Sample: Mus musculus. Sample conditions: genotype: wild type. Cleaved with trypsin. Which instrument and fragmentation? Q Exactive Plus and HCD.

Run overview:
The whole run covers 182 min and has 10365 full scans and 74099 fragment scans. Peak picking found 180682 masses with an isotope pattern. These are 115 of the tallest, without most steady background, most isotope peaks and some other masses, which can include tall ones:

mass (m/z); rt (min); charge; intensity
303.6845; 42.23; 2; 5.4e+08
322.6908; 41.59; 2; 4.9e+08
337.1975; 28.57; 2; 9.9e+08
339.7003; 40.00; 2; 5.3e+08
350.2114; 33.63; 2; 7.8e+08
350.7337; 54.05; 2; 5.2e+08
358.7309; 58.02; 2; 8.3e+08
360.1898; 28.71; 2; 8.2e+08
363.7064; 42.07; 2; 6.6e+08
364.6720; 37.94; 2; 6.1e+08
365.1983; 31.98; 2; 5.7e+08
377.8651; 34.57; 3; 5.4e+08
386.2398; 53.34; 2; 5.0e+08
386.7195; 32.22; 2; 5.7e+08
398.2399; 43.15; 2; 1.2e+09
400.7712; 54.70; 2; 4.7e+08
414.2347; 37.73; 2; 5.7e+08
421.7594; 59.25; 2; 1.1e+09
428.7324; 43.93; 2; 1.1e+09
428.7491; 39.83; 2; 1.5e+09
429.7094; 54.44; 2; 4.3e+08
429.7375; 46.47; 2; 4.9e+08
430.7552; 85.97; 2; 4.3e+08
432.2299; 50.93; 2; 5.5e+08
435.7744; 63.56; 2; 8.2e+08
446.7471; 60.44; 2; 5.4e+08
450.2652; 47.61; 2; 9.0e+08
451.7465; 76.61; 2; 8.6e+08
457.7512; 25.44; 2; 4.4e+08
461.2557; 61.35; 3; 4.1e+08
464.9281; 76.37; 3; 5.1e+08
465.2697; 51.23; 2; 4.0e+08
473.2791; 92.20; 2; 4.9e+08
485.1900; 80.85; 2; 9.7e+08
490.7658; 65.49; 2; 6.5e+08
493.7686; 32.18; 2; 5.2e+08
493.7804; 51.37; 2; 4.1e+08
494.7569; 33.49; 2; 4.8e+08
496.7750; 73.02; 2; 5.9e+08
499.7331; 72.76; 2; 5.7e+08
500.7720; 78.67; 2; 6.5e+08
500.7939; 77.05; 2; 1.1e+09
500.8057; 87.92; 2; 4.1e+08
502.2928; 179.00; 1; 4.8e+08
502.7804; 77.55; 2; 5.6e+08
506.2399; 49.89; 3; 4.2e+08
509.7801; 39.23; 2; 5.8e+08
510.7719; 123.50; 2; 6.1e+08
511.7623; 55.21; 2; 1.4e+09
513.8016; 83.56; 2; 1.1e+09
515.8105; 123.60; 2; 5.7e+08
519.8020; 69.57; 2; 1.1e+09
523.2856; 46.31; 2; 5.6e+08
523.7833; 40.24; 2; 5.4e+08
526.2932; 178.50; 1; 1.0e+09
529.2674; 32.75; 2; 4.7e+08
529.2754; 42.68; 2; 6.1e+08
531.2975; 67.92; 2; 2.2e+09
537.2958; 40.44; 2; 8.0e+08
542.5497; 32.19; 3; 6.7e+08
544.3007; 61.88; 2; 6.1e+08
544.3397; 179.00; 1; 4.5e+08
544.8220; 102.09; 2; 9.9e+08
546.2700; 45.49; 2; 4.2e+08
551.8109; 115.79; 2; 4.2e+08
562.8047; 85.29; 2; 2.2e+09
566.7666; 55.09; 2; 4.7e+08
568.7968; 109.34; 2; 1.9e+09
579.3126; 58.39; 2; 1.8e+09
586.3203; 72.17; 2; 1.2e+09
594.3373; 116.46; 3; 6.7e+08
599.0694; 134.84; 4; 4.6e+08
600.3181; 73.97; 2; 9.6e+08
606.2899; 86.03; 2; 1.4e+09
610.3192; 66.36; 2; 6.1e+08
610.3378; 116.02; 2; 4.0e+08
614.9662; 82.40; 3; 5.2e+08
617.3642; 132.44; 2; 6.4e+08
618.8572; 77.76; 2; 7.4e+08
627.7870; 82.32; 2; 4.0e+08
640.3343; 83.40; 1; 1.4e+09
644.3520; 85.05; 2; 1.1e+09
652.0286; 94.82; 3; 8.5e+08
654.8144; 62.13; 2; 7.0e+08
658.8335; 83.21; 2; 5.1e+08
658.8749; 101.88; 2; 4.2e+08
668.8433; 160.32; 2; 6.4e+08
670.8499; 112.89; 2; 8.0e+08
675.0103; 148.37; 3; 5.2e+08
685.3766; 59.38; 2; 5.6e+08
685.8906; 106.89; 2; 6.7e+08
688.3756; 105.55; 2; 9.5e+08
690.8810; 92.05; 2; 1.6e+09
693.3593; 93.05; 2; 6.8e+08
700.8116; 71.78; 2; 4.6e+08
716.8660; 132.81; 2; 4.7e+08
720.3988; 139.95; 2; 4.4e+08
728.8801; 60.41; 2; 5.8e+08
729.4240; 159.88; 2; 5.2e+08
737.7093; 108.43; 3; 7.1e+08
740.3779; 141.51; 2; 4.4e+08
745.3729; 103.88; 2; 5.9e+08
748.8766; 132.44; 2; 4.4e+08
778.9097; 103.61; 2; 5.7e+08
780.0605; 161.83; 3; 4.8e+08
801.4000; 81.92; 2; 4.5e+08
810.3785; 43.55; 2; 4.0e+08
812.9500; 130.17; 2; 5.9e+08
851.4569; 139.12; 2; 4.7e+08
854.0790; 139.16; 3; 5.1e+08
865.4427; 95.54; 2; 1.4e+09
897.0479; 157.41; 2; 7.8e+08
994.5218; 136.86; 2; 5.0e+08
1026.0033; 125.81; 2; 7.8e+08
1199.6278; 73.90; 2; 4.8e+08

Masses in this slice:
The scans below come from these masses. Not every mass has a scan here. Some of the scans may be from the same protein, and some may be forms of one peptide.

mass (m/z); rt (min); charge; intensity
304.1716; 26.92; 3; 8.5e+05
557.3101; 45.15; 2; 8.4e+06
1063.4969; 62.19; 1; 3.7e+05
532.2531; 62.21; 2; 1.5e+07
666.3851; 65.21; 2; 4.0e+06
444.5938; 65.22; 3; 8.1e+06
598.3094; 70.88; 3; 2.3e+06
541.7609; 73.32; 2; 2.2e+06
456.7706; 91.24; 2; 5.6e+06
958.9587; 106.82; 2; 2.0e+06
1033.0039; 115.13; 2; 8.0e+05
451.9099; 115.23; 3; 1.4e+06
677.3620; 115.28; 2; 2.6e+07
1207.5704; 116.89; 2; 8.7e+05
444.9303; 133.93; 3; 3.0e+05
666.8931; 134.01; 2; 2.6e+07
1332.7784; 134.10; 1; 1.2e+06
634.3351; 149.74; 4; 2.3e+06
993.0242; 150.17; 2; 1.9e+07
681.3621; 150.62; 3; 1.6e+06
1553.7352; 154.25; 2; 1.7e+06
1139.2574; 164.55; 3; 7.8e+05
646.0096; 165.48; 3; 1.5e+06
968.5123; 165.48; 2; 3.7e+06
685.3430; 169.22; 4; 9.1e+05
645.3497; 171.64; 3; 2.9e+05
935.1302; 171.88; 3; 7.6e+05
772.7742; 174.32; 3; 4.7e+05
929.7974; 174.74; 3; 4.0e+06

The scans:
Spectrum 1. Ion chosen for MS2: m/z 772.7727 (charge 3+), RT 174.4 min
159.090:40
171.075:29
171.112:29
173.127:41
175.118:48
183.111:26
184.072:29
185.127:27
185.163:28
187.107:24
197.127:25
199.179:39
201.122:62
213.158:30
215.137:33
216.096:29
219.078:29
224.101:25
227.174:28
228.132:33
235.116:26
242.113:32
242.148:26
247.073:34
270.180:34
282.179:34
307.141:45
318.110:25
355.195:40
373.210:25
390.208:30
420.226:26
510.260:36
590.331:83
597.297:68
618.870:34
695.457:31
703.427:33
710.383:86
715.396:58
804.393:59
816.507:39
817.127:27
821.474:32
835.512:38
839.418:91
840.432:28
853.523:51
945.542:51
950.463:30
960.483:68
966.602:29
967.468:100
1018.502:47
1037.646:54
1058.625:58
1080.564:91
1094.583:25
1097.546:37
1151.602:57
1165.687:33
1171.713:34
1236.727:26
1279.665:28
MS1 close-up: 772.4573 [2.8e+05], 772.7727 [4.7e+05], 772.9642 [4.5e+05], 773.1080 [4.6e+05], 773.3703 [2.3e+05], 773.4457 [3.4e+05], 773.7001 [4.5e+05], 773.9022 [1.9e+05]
Assigned peaks:
y1+	175.12
y4+	510.26
y5+	597.30
y6+	710.38
y7+	839.42
y8+	967.47
y9+	1080.56
y10+	1151.60
y11+	1279.67
b2+	227.17
b6+	695.46
b8+	853.52
b9+	966.60
b10+	1037.65
b11+	1165.69
b12+	1236.73
b12++	618.87
y8-NH3+	950.46
b8-H2O+	835.51
b18-H2O++	945.54
a2+	199.18
internal VA	171.11
internal SL-CO	173.13
internal SL-H2O	183.11
internal LA	185.13
internal SL	201.12
internal LQ	242.15
internal VVA	270.18
Match: LLRNVVASLAQALQELSTSFR - 99%

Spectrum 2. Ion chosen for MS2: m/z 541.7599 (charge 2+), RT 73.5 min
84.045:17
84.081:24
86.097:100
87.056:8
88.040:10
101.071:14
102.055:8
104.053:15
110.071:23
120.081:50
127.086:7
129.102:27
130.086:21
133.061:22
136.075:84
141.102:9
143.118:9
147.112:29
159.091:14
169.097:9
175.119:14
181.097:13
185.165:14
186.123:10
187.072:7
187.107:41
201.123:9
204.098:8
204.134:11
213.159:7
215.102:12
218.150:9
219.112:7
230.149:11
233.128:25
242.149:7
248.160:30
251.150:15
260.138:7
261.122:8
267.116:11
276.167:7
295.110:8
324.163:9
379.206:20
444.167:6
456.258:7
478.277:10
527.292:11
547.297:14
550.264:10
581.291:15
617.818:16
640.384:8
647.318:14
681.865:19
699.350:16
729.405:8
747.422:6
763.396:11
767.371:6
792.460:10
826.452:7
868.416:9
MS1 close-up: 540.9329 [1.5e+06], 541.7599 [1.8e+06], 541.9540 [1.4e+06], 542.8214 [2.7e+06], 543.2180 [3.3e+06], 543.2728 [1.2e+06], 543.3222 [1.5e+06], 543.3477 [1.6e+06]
Assigned peaks:
y1+	147.11
y2+	218.15
y5+	581.29
y6+	767.37
y7+	868.42
b2+	215.10
y1-H2O+	129.10
y1-NH3+	130.09
y2-NH3+	201.12
a1+	88.04
a2+	187.11
Imm-E-H2O	84.05
Imm-K-NH3	84.08
Imm-E	102.06
Imm-Y	136.08
Imm-W	159.09
Match: DVTWAYEAK - 99%

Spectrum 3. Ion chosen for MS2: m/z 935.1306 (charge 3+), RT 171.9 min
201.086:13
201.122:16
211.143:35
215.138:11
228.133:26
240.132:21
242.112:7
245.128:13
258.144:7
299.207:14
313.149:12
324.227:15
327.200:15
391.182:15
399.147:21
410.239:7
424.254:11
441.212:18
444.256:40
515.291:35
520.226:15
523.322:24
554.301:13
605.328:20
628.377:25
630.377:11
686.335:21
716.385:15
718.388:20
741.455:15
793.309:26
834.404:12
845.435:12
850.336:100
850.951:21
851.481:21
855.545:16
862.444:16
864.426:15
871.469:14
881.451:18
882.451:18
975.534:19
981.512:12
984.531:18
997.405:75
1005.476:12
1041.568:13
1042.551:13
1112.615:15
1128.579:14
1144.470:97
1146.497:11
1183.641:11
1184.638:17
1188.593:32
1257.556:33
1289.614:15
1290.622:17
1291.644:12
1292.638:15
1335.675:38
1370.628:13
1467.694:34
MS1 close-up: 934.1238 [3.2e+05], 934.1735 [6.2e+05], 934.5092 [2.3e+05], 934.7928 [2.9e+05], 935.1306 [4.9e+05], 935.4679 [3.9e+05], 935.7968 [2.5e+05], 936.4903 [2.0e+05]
Assigned peaks:
y3+	391.18
y4+	520.23
y7+	793.31
y8+	850.34
y9+	997.41
y10+	1144.47
y11+	1257.56
y12+	1370.63
y13+	1467.69
b3+	228.13
b4+	327.20
b9+	871.47
b11+	1041.57
b12+	1188.59
b13+	1335.68
y2-H2O+	258.14
b5-H2O+	410.24
b6-H2O+	523.32
a4+	299.21
internal VT	201.12
internal PL	211.14
internal TI	215.14
internal FP	245.13
internal PLI	324.23
Match: AVGVTIGC(+57.02)ILGM(+15.99)FPLIFFGGSEEDEK picked at isotope +1 - 99%

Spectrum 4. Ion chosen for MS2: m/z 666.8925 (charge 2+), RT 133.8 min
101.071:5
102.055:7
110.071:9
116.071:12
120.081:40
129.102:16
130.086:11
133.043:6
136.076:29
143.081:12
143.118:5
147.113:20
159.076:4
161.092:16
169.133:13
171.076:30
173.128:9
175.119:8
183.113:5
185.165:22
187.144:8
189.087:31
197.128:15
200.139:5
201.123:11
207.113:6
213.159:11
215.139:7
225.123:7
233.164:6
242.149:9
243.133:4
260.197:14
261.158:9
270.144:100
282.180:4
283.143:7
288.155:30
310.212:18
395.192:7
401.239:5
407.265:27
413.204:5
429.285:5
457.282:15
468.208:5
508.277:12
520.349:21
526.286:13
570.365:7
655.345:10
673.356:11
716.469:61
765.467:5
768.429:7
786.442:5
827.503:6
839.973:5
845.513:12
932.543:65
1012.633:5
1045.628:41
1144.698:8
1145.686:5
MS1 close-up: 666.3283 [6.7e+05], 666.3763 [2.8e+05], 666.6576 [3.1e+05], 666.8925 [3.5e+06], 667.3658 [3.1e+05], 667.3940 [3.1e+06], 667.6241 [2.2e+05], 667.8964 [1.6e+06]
Assigned peaks:
y1+	147.11
y2+	260.20
y3+	407.27
y4+	520.35
y6+	716.47
y7+	845.51
y8+	932.54
y9+	1045.63
y10+	1144.70
b2+	189.09
b3+	288.16
b4+	401.24
y1-H2O+	129.10
y1-NH3+	130.09
y7-H2O+	827.50
b2-H2O+	171.08
b3-H2O+	270.14
a2+	161.09
internal PV-CO	169.13
internal TV-CO	173.13
internal TV-H2O	183.11
internal VL-CO	185.17
internal PV	197.13
internal TV	201.12
internal VL	213.16
internal LF-CO	233.16
internal LF	261.16
internal PVL	310.21
internal SEPV	413.20
internal PVLF	457.28
internal PVLFL	570.37
Imm-E	102.06
Imm-F	120.08
Match: STVLSEPVLFLK - 99%

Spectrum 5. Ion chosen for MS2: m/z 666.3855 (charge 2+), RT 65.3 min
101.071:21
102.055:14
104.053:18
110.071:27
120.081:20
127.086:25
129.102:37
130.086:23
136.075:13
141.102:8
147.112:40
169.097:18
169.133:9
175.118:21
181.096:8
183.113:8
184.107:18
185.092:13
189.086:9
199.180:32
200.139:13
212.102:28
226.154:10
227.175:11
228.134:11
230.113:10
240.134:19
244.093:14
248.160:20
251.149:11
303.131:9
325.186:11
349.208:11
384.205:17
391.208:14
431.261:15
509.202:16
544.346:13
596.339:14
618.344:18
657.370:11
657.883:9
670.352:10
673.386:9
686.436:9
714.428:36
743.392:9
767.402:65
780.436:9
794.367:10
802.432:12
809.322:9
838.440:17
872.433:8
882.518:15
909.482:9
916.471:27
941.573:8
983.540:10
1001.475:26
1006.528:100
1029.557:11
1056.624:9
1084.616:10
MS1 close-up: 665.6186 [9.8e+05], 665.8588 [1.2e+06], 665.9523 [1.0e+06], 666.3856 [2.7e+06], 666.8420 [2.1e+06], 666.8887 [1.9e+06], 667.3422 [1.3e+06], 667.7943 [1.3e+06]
Assigned peaks:
y1+	147.11
y2+	248.16
y3+	349.21
y6+	618.34
y9+	941.57
b3+	391.21
b6+	714.43
b8+	882.52
b10+	1084.62
y1-H2O+	129.10
y1-NH3+	130.09
a6+	686.44
a10+	1056.62
Imm-F	120.08
Match: FSRPLLPATTTK - 99%
Apparently also in the isolation window: TSNLNEELGQVK [z=2] - b2+ 189.09, b3+ 303.13, y4+ 431.26, y5+ 544.35, y6+ 673.39, y7+ 802.43, y8+ 916.47, y9+ 1029.56

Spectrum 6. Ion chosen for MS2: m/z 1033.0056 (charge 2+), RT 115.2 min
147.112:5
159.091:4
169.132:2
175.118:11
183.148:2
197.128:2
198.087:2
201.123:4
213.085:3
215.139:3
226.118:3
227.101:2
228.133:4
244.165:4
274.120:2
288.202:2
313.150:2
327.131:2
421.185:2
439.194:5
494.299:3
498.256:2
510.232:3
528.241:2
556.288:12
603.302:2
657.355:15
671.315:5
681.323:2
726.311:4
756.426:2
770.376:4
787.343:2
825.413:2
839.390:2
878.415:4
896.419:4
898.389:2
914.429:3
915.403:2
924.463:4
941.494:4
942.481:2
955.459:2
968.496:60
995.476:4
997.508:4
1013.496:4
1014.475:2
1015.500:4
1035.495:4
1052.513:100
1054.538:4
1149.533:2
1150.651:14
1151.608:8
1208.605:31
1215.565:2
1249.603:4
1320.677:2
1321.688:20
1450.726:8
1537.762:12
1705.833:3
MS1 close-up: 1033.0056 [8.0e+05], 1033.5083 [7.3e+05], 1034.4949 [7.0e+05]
Assigned peaks:
y1+	175.12
y4+	556.29
y5+	671.32
y6+	770.38
y8+	955.46
y9+	1052.51
y11+	1208.61
y12+	1321.69
y13+	1450.73
y14+	1537.76
y16+	1705.83
b7+	528.24
b11+	914.43
b12+	1013.50
y9-NH3+	1035.50
b3-H2O+	198.09
b6-H2O+	439.19
b7-H2O+	510.23
b9-H2O+	726.31
b10-H2O+	839.39
b11-H2O+	896.42
b12-H2O+	995.48
b14-H2O+	1149.53
internal VP-CO	169.13
internal VP	197.13
internal GPA	226.12
internal QV	228.13
internal SGPA	313.15
internal PASEL	498.26
Match: ASGSGPASELGVPGQVDFYAR - 99%

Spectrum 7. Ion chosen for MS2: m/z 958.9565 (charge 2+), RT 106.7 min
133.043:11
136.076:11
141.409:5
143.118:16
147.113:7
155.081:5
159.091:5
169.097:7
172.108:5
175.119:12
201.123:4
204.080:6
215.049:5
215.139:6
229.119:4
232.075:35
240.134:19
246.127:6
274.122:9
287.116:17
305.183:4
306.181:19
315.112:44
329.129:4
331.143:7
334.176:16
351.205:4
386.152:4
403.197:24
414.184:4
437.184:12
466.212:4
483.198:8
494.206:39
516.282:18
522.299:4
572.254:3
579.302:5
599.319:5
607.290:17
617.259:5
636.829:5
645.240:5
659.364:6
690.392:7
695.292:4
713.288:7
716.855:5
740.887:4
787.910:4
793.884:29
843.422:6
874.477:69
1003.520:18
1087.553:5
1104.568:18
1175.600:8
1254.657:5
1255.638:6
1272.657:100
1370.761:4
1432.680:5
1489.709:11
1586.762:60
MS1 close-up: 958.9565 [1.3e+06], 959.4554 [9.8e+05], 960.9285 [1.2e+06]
Assigned peaks:
y1+	175.12
y4+	522.30
y6+	690.39
y8+	874.48
y9+	1003.52
y10+	1104.57
y11+	1175.60
y12+	1272.66
y12++	636.83
y13+	1432.68
y14+	1489.71
y15+	1586.76
y15++	793.88
y16++	843.42
b2+	232.08
b3+	331.14
y11-H2O++	579.30
y12-H2O+	1254.66
y12-NH3+	1255.64
a2+	204.08
internal PG	155.08
internal PA	169.10
internal PGC(+57.02)	315.11
internal C(+57.02)PA	329.13
internal GC(+57.02)PA	386.15
internal PASF	403.20
internal PGC(+57.02)PA	483.20
internal PASFL	516.28
Imm-C(cam)	133.04
Match: AC(+57.02)VPGC(+57.02)PATEPSPASFLR - 99%

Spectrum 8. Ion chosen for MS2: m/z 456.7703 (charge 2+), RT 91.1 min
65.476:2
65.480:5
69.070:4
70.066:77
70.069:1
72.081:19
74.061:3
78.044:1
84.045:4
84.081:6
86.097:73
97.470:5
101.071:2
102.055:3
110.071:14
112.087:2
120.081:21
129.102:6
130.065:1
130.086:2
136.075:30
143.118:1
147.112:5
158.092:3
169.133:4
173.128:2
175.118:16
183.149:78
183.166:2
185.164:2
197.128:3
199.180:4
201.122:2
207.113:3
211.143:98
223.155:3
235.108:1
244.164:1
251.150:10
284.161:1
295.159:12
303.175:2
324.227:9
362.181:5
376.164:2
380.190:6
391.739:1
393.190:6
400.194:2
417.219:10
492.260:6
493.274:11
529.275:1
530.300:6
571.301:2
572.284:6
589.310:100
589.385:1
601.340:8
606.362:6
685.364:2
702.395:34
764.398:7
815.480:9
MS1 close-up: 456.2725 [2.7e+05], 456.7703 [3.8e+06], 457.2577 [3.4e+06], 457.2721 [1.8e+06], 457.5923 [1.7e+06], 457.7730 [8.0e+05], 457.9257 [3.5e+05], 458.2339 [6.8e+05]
Assigned peaks:
y1+	175.12
y3+	393.19
y4+	492.26
y5+	589.31
y5++	295.16
y6+	702.40
y7+	815.48
b2+	211.14
b3+	324.23
y1-NH3+	158.09
y3-NH3+	376.16
y5-H2O+	571.30
y5-NH3+	572.28
y6-NH3+	685.36
a2+	183.15
internal PV-CO	169.13
internal PV	197.13
internal PVS	284.16
Imm-P	70.07
Imm-V	72.08
Imm-L/I	86.10
Imm-R-NH3	112.09
Match: PLLPVSMR - 99%

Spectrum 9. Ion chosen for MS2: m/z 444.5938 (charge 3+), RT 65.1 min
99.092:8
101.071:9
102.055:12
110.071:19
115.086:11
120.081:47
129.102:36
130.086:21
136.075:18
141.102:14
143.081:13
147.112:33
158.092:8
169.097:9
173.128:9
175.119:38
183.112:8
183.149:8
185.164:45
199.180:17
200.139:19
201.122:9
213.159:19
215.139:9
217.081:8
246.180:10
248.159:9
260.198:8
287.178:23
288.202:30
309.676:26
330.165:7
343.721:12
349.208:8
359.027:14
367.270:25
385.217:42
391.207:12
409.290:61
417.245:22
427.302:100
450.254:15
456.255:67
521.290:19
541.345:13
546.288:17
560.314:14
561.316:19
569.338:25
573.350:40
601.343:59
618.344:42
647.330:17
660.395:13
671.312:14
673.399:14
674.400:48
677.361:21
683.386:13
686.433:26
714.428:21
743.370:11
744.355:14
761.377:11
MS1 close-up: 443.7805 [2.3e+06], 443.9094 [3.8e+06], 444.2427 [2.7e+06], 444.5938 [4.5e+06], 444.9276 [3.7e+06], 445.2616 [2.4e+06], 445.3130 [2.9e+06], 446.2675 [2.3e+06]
The same neutral mass as scan 5, at another charge and at about the same time. The peaks in common include scan 5's b3+, b6+, y1+, y2+, y3+ and y6+.
Assigned peaks:
y1+	147.11
y2+	248.16
y3+	349.21
y4+	450.25
y5+	521.29
y6+	618.34
y6++	309.68
b3+	391.21
b5+	601.34
b6+	714.43
y1-H2O+	129.10
y1-NH3+	130.09
a5+	573.35
a6+	686.43
Imm-F	120.08
Match: FSRPLLPATTTK - 99%

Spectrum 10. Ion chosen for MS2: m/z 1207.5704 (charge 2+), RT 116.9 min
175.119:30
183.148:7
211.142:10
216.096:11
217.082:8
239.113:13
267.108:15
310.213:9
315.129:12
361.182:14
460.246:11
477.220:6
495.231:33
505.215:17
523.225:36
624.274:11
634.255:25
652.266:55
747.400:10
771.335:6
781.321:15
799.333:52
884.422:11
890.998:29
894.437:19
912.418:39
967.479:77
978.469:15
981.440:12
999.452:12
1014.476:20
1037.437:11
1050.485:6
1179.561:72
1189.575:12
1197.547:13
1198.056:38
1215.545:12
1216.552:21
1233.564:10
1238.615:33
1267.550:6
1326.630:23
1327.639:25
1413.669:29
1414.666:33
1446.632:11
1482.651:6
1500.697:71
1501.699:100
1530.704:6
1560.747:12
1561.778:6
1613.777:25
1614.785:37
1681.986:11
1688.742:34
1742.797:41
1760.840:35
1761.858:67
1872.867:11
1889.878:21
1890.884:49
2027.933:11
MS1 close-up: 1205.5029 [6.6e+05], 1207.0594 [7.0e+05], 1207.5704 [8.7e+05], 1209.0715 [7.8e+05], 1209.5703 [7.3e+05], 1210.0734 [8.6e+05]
Assigned peaks:
y1+	175.12
y3+	361.18
y4+	460.25
y7+	747.40
y9+	967.48
y11+	1179.56
y12+	1326.63
y13+	1413.67
y14+	1500.70
y15+	1613.78
y16+	1760.84
y17+	1889.88
b3+	315.13
b5+	523.23
b6+	652.27
b7+	799.33
b8+	912.42
b9+	999.45
b11+	1233.56
y17-NH3+	1872.87
b5-H2O+	505.22
b6-H2O+	634.26
b7-H2O+	781.32
b9-H2O+	981.44
b11-H2O+	1215.55
a5+	495.23
a6+	624.27
a7+	771.34
a8+	884.42
prec-H2O++	1197.55
prec-NH3++	1198.06
internal HE-CO	239.11
internal HE	267.11
b11-H2O+ isotope	1216.55
y12+ isotope	1327.64
y13+ isotope	1414.67
y14+ isotope	1501.70
y15+ isotope	1614.79
y16+ isotope	1761.86
y17+ isotope	1890.88
Match: EANAHEFISSFPDGYSTVVGER picked at isotope +2 - 99%

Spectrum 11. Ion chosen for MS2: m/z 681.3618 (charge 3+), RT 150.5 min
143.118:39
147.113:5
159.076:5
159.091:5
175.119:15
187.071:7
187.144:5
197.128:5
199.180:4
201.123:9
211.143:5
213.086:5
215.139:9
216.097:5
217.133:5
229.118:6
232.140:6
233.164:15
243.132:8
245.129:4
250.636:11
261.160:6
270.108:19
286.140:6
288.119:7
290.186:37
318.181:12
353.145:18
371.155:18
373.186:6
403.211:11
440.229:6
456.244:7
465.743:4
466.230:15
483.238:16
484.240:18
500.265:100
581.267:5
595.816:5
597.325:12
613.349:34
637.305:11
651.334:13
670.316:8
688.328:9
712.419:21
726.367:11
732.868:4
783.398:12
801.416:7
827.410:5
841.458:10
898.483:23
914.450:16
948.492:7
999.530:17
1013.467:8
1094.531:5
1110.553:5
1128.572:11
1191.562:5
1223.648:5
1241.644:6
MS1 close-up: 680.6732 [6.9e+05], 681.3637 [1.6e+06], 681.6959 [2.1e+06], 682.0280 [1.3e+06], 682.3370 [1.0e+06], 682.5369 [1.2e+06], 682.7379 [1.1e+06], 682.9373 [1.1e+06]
Assigned peaks:
y1+	175.12
y3+	403.21
y4+	500.27
y4++	250.64
y5+	613.35
y6+	712.42
y7+	841.46
y8+	898.48
y9+	999.53
y10+	1128.57
y11+	1241.64
b2+	318.18
b6+	688.33
b7+	801.42
y4-NH3+	483.24
y10-H2O+	1110.55
y11-H2O+	1223.65
b6-H2O+	670.32
b7-H2O+	783.40
a1+	143.12
a2+	290.19
internal TG	159.08
internal GE	187.07
internal TI-CO	187.14
internal TI-H2O	197.13
internal EV-CO	201.12
internal IP	211.14
internal TI	215.14
internal FP-CO	217.13
internal EV	229.12
internal LE	243.13
internal FP	245.13
internal PGD	270.11
internal GEV	286.14
internal ETG	288.12
internal PGDT	371.16
internal PGDTI	484.24
internal PGDTIL	597.33
Match: (+57.02)-IFPGDTILETGEVIPPMR - 65%

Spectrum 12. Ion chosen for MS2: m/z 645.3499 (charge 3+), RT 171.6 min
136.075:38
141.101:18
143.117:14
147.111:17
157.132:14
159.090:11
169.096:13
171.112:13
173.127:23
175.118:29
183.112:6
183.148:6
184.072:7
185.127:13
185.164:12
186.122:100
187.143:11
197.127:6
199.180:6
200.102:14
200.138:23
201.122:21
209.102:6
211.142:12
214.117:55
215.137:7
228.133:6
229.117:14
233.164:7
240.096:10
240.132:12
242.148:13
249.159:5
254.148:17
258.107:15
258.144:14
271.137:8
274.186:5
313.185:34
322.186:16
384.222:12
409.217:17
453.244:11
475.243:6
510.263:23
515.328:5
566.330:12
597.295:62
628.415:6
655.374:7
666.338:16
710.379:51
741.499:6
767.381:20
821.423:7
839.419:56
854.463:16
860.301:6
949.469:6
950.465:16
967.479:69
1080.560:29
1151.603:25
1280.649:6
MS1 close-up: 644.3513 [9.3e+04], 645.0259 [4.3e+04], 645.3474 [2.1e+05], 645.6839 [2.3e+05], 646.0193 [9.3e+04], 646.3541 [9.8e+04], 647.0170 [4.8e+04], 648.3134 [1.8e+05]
Compared with scan 1, this peptide measures about 382.27 Da lighter. The peaks in common include that scan's y1+, y4+, y5+, y6+, y7+, y8+, y9+ and y10+. Moved by the same mass: that scan's b6+ to 313.19 (b3+ here), b10+ to 655.37 (b7+ here), b12+ to 854.46 (b9+ here).
Assigned peaks:
y1+	175.12
y2+	322.19
y3+	409.22
y4+	510.26
y5+	597.30
y6+	710.38
y7+	839.42
y8+	967.48
y9+	1080.56
y10+	1151.60
b2+	214.12
b3+	313.19
b4+	384.22
b7+	655.37
b9+	854.46
y8-H2O+	949.47
y8-H2O++	475.24
b5-H2O+	453.24
b6-H2O+	566.33
a2+	186.12
internal VA-CO	143.12
internal LA-CO	157.13
internal VA	171.11
internal SL-CO	173.13
internal SL-H2O	183.11
internal LA	185.13
internal AQ	200.10
internal SL	201.12
internal QE-H2O	240.10
internal VAS-H2O	240.13
internal LQ	242.15
internal QE	258.11
internal VAS	258.14
internal AQA	271.14
Match: NVVASLAQALQELSTSFR - 99%

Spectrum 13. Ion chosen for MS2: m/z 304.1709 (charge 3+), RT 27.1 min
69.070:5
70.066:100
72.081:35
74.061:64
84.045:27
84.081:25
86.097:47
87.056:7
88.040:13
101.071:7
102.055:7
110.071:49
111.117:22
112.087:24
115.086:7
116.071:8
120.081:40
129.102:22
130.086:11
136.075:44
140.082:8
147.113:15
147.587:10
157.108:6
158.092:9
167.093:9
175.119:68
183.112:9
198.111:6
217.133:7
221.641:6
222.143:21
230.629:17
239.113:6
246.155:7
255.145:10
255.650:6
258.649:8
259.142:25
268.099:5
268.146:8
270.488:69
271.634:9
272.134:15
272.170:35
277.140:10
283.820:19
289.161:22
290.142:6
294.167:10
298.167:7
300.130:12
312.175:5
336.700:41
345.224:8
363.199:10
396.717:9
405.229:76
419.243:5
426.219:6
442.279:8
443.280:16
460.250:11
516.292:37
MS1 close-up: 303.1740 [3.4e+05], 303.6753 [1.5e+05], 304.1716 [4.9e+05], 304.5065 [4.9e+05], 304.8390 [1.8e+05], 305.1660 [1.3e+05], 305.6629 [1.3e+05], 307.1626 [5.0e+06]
Assigned peaks:
y1+	175.12
y2+	272.17
y3+	419.24
y4+	516.29
y4++	258.65
y5++	336.70
y6++	405.23
y6+++	270.49
b2+	239.11
b3++	198.11
y1-H2O+	157.11
y1-NH3+	158.09
y2-NH3+	255.15
y6-NH3++	396.72
a1+	74.06
prec-H2O+++	298.17
internal HR	294.17
Imm-P	70.07
Imm-H	110.07
Imm-R-NH3	112.09
Imm-F	120.08
Match: THRPFPR - 99%

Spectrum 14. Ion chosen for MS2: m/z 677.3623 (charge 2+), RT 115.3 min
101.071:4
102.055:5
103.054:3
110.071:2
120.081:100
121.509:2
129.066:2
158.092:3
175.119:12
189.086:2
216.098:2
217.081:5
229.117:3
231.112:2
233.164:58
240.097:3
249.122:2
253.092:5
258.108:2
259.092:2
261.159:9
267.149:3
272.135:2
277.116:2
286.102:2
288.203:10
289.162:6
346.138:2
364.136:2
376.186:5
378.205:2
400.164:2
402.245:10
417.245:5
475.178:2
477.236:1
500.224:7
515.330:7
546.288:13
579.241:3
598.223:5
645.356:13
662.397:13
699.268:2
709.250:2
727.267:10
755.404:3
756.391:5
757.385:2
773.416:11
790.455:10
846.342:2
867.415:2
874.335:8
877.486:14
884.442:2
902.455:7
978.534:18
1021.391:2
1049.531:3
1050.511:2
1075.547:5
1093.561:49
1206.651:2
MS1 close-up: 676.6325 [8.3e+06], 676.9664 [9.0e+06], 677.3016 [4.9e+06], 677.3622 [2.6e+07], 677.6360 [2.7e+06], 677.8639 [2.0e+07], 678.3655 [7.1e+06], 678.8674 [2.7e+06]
Assigned peaks:
y1+	175.12
y2+	289.16
y3+	402.25
y4+	515.33
y5+	662.40
y6+	790.46
y7+	877.49
y8+	978.53
y9+	1093.56
y10+	1206.65
b2+	261.16
b3+	376.19
b4+	477.24
y1-NH3+	158.09
y2-NH3+	272.14
y9-H2O+	1075.55
a2+	233.16
internal TS	189.09
internal SQ	216.10
internal DT	217.08
internal ID	229.12
Imm-Q	101.07
Imm-F	120.08
Match: FIDTSQFILNR - 99%

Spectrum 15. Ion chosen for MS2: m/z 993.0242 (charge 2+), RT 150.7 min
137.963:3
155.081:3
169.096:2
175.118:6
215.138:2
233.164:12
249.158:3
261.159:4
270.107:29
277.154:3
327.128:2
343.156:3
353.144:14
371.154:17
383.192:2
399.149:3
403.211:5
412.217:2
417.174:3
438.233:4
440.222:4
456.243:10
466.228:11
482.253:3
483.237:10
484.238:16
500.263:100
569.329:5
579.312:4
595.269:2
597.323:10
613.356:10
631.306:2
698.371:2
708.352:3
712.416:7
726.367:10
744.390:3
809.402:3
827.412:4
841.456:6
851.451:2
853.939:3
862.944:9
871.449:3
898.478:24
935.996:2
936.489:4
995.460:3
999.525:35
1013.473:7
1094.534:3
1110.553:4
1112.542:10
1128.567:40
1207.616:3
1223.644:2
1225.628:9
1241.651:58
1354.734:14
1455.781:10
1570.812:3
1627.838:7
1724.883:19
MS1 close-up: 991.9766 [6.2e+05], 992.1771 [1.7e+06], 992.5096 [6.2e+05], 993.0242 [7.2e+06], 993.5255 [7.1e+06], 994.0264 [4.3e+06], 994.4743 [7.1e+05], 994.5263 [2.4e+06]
Assigned peaks:
y1+	175.12
y3+	403.21
y4+	500.26
y6+	712.42
y7+	841.46
y8+	898.48
y9+	999.53
y10+	1128.57
y11+	1241.65
y12+	1354.73
y13+	1455.78
y14+	1570.81
y15+	1627.84
y16+	1724.88
y16++	862.94
b2+	261.16
b6+	631.31
b7+	744.39
y4-H2O+	482.25
y4-NH3+	483.24
y10-H2O+	1110.55
y11-H2O+	1223.64
y16-H2O++	853.94
a2+	233.16
internal PG	155.08
internal TI	215.14
internal PGD	270.11
internal PGDT	371.15
internal FPGD	417.17
internal PGDTI	484.24
internal PGDTIL	597.32
Match: IFPGDTILETGEVIPPMR - 99%

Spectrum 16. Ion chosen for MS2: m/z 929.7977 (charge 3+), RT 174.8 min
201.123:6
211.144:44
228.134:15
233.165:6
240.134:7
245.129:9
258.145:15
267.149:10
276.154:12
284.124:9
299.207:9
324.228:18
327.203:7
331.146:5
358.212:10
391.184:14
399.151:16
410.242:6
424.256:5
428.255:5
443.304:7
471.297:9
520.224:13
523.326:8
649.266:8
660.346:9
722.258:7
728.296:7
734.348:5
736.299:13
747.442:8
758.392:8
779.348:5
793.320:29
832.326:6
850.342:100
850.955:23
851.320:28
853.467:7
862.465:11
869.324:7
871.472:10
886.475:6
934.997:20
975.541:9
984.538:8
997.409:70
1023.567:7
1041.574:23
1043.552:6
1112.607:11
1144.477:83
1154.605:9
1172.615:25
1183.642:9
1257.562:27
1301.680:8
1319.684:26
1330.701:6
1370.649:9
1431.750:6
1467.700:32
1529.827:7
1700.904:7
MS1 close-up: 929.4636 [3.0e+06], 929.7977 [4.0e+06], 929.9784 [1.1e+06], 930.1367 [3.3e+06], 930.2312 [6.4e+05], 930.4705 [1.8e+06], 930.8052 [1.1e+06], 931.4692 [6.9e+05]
Assigned peaks:
y2+	276.15
y3+	391.18
y4+	520.22
y5+	649.27
y6+	736.30
y7+	793.32
y8+	850.34
y9+	997.41
y10+	1144.48
y11+	1257.56
y12+	1370.65
y13+	1467.70
y13++	734.35
b3+	228.13
b4+	327.20
b5+	428.26
b8+	758.39
b9+	871.47
b11+	1041.57
b12+	1172.62
b13+	1319.68
b15+	1529.83
y2-H2O+	258.15
y8-H2O+	832.33
b5-H2O+	410.24
b6-H2O+	523.33
b9-H2O+	853.47
b11-H2O+	1023.57
b12-H2O+	1154.61
b13-H2O+	1301.68
a4+	299.21
internal VT	201.12
internal PL	211.14
internal FP	245.13
internal PLI	324.23
internal IGC(+57.02)	331.15
internal FPL	358.21
internal FPLI	471.30
Match: AVGVTIGC(+57.02)ILGMFPLIFFGGSEEDEK picked at isotope +1 - 99%

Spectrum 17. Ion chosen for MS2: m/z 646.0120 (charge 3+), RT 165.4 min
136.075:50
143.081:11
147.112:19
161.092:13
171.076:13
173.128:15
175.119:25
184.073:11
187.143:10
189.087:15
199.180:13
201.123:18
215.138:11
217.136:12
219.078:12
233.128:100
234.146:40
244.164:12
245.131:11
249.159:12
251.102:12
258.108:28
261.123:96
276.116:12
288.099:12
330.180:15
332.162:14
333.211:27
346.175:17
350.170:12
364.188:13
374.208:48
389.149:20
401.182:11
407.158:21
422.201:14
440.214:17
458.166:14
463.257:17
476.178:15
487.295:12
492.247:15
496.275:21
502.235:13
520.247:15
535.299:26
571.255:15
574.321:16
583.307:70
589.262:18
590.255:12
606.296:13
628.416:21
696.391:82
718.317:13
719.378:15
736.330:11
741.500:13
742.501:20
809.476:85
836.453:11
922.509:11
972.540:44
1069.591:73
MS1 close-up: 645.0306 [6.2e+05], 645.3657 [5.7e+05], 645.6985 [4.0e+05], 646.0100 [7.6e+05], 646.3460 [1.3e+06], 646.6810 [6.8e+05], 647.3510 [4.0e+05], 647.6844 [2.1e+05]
Assigned peaks:
y1+	147.11
y2+	234.15
y3+	333.21
y4+	496.28
y5+	583.31
y6+	696.39
y7+	809.48
y8+	972.54
y9+	1069.59
y9++	535.30
b2+	189.09
b3+	276.12
b4+	407.16
b5+	520.25
b2-H2O+	171.08
b3-H2O+	258.11
b4-H2O+	389.15
b5-H2O+	502.24
b7-H2O+	736.33
a2+	161.09
a5+	492.25
internal SI-CO	173.13
internal SI	201.12
internal MI-CO	217.14
internal SM	219.08
internal PY-CO	233.13
internal MI	245.13
internal SY	251.10
internal PY	261.12
internal SMI	332.16
internal ISY-H2O	346.18
internal SYV	350.17
internal ISY	364.19
internal IPY	374.21
internal ISYV	463.26
internal PYIIS	574.32
Imm-Y	136.08
Match: TSSMIFSIPYIISYVSK - 99%

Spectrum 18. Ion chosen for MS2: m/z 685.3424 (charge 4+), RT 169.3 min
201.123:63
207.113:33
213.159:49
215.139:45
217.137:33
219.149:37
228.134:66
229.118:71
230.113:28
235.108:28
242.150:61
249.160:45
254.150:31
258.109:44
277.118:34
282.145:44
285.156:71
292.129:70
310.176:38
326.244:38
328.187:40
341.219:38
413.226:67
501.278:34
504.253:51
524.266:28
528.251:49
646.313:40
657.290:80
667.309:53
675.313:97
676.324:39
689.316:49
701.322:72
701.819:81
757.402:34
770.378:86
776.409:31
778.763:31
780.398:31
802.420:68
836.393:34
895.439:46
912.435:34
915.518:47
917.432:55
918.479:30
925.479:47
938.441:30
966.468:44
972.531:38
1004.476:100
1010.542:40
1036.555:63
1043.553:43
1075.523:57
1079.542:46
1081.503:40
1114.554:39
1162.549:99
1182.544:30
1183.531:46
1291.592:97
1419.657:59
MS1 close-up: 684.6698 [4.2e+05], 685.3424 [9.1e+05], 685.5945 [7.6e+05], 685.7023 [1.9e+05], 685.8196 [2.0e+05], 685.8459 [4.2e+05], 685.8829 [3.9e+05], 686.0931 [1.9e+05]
Assigned peaks:
y3+	413.23
y3++	207.11
y4+	528.25
y5+	657.29
y6+	770.38
y7+	917.43
y8+	1004.48
y9+	1075.52
y10+	1162.55
y11+	1291.59
y12+	1419.66
y16++	912.44
y17+++	646.31
b2+	228.13
b3+	285.16
b7+	802.42
b9+	972.53
b10+	1043.55
y12-H2O++	701.32
y12-NH3++	701.82
internal EQ-CO	230.11
internal AY	235.11
internal QL	242.15
internal EQ	258.11
internal FE	277.12
internal GAY	292.13
Match: INGIFEQLGAYIQESASFLEDTHR - 99%

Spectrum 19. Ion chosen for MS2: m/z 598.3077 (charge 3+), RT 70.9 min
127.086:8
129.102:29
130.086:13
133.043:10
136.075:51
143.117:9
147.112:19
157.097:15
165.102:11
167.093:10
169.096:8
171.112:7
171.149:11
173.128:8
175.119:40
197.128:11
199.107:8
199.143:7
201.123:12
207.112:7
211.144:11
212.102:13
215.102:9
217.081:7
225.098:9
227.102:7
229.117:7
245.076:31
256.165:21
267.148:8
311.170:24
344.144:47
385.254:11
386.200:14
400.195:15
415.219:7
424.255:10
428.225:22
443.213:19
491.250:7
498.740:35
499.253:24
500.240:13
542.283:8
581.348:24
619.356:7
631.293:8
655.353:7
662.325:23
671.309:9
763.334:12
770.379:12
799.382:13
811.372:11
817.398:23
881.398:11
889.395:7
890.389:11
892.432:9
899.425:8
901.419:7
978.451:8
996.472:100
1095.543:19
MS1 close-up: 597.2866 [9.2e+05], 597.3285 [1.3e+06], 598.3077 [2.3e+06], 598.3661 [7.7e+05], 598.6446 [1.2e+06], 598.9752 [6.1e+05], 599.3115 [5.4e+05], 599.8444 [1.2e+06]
Assigned peaks:
y1+	147.11
y3+	428.23
y5+	655.35
y6+	770.38
y7+	899.43
y8+	996.47
y8++	498.74
y9+	1095.54
y11++	662.33
b2+	157.10
b3+	256.17
y1-NH3+	130.09
a2+	129.10
internal VDE	344.14
internal VVDE	443.21
internal PEDQVH(+57.02)	763.33
Match: VGVVDEVVPEDQVH(+57.02)SK - 75%

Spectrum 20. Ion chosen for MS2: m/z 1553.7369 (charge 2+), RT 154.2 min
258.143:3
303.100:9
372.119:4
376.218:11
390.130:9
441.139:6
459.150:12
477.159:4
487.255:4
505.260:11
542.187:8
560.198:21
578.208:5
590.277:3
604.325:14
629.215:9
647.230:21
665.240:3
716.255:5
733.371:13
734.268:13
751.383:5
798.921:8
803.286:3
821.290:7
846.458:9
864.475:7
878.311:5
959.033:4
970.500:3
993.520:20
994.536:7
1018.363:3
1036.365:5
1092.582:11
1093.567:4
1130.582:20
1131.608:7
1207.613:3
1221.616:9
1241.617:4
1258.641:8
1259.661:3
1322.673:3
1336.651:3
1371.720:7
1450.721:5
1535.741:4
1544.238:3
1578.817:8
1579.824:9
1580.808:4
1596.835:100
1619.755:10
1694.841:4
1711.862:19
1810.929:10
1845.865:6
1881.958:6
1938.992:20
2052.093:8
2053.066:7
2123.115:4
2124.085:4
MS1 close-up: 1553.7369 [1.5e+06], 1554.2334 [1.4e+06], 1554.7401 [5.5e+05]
Assigned peaks:
y3+	376.22
y4+	505.26
y5+	604.33
y6+	733.37
y7+	846.46
y8+	993.52
y9+	1130.58
y10+	1258.64
y11+	1371.72
y13+	1596.84
y14+	1711.86
y15+	1810.93
y16+	1881.96
y17+	1938.99
y19+	2123.12
y2-NH3+	258.14
y4-H2O+	487.26
y10-NH3+	1241.62
y13-H2O+	1578.82
y13-NH3+	1579.82
y14-NH3+	1694.84
internal PQLQHF	751.38
Match: (+43.01)-MESSTSSSGSALGAVDPQLQHFIEVETQK - 55%

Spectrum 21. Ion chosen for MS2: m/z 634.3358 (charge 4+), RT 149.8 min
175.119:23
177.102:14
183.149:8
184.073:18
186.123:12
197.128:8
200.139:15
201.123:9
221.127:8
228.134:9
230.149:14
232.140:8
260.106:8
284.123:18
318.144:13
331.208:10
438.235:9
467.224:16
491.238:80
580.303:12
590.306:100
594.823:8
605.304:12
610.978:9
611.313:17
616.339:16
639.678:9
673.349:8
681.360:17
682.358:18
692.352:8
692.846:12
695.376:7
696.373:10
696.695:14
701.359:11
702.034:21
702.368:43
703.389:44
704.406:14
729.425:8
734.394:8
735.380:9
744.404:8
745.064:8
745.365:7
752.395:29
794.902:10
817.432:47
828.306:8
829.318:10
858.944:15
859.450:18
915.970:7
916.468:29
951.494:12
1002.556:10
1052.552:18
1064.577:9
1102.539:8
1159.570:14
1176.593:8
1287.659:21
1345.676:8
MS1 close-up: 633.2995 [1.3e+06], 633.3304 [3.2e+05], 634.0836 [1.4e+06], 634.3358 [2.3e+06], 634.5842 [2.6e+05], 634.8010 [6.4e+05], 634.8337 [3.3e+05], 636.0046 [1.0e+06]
Assigned peaks:
y1+	175.12
y2+	232.14
y3+	331.21
y4+	491.24
y5+	590.31
y6+	703.39
y7+	817.43
y9+	1002.56
y10++	594.82
y17++	1052.55
y17+++	702.03
b14++	859.45
b15++	916.47
b15+++	611.31
b18++	1102.54
b18+++	735.38
b2-H2O+	184.07
internal GK	186.12
internal NI-CO	200.14
internal LS	201.12
internal NI	228.13
internal TK	230.15
internal VC(+57.02)	260.11
y17+++ isotope	702.37
Match: (+43.01)-ASTKPLSRFWEWGKNIVC(+57.02)VGR - 80%

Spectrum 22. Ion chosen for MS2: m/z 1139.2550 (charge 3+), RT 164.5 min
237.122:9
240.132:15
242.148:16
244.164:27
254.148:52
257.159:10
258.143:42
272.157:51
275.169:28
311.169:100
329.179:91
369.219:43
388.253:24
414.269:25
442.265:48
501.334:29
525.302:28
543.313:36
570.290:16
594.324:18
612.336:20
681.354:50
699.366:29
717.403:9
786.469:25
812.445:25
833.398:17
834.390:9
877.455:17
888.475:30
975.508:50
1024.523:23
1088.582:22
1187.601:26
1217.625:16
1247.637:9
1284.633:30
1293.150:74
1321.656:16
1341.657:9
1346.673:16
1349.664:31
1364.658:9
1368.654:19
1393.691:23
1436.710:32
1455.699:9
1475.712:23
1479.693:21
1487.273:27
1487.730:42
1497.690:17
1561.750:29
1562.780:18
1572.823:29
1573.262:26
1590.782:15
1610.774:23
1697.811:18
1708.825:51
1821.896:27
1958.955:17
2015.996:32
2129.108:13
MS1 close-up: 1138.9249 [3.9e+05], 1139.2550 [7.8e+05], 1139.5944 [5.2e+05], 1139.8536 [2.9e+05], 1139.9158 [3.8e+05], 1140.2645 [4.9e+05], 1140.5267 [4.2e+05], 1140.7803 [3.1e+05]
Assigned peaks: nothing assigned
Match: no confident match

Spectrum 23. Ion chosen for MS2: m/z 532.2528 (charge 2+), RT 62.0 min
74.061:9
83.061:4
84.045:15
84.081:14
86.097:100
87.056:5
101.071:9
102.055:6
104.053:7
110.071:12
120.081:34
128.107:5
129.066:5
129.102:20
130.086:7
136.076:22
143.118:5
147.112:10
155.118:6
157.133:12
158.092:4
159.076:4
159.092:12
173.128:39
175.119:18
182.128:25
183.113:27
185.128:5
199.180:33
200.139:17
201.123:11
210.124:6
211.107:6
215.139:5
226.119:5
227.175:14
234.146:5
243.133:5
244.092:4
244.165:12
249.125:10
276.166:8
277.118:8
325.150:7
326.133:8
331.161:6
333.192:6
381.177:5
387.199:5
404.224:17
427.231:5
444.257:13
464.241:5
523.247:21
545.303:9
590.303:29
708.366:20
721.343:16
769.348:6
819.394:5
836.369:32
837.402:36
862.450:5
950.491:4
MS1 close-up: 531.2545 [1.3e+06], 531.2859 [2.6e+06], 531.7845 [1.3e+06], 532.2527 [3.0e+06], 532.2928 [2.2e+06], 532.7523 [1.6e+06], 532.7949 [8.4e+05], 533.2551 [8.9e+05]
Assigned peaks:
y1+	175.12
y2+	276.17
y3+	404.22
y4+	590.30
y5+	721.34
y6+	836.37
y1-NH3+	158.09
y3-NH3+	387.20
b2-H2O+	210.12
b2-NH3+	211.11
b3-H2O+	325.15
b3-NH3+	326.13
a1+	101.07
a2+	200.14
prec-H2O++	523.25
Imm-T	74.06
Imm-Q-NH3	84.05
Imm-M	104.05
Imm-W	159.09
Match: QVDMWQTR - 99%

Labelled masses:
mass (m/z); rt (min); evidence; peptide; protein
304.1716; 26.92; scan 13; THRPFPR; Sbf1
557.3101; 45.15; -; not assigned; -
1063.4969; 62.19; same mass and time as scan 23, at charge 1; QVDMWQTR; Tmem65
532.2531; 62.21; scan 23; QVDMWQTR; Tmem65
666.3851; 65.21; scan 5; FSRPLLPATTTK; Psd3
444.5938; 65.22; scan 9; FSRPLLPATTTK; Psd3
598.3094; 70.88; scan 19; VGVVDEVVPEDQVH(+57.02)SK (uncertain); Eci1, if the peptide is right
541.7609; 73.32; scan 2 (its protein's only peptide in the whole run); DVTWAYEAK; F3 (rests on one peptide)
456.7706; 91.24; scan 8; PLLPVSMR; Mfn2
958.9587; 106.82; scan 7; AC(+57.02)VPGC(+57.02)PATEPSPASFLR; Sbf1
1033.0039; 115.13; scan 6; ASGSGPASELGVPGQVDFYAR; Pdk1
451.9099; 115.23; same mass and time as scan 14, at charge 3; FIDTSQFILNR; Timm8a1 (or a close relative)
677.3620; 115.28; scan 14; FIDTSQFILNR; Timm8a1 (or a close relative)
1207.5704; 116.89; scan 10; EANAHEFISSFPDGYSTVVGER picked at isotope +2; Abcb8
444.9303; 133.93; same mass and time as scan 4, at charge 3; STVLSEPVLFLK; Fahd1
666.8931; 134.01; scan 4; STVLSEPVLFLK; Fahd1
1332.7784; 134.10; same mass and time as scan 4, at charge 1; STVLSEPVLFLK; Fahd1
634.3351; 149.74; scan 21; (+43.01)-ASTKPLSRFWEWGKNIVC(+57.02)VGR (uncertain); Fahd1, if the peptide is right
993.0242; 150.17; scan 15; IFPGDTILETGEVIPPMR; Ndufb6
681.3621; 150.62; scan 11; (+57.02)-IFPGDTILETGEVIPPMR (uncertain); Ndufb6, if the peptide is right
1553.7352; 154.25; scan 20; (+43.01)-MESSTSSSGSALGAVDPQLQHFIEVETQK (uncertain); Timm8a1, if the peptide is right
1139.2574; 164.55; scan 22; not assigned; -
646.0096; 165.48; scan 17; TSSMIFSIPYIISYVSK; Fahd1
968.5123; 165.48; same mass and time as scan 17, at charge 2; TSSMIFSIPYIISYVSK; Fahd1
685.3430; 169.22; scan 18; INGIFEQLGAYIQESASFLEDTHR; Mfn2
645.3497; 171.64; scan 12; NVVASLAQALQELSTSFR; Stx16
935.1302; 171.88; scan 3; AVGVTIGC(+57.02)ILGM(+15.99)FPLIFFGGSEEDEK picked at isotope +1; Tmem65
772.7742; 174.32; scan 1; LLRNVVASLAQALQELSTSFR; Stx16
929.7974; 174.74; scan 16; AVGVTIGC(+57.02)ILGMFPLIFFGGSEEDEK picked at isotope +1; Tmem65

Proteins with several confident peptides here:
- Scans 1 and 12: 2 peptides of Syntaxin-16 (Stx16, Q8BVI5). These scans cover residues 158-178 of its 326 residues.
- Scans 3, 16 and 23: 2 peptides of Transmembrane protein 65 (Tmem65, Q4VAE3). These scans cover residues 189-196 and 204-229 of its 234 residues.
- Scans 4 and 17: 2 peptides of Oxaloacetate tautomerase FAHD1, mitochondrial (Fahd1, Q8R0F8). These scans cover residues 33-44 and 159-175 of its 221 residues. Scan 21 may belong here too.
- Scans 7 and 13: 2 peptides of Myotubularin-related protein 5 (Sbf1, Q6ZPE2). These scans cover residues 501-507 and 1369-1386 of its 1867 residues.
- Scans 8 and 18: 2 peptides of Mitofusin-2 (Mfn2, Q80U63). These scans cover residues 39-62 and 503-510 of its 757 residues.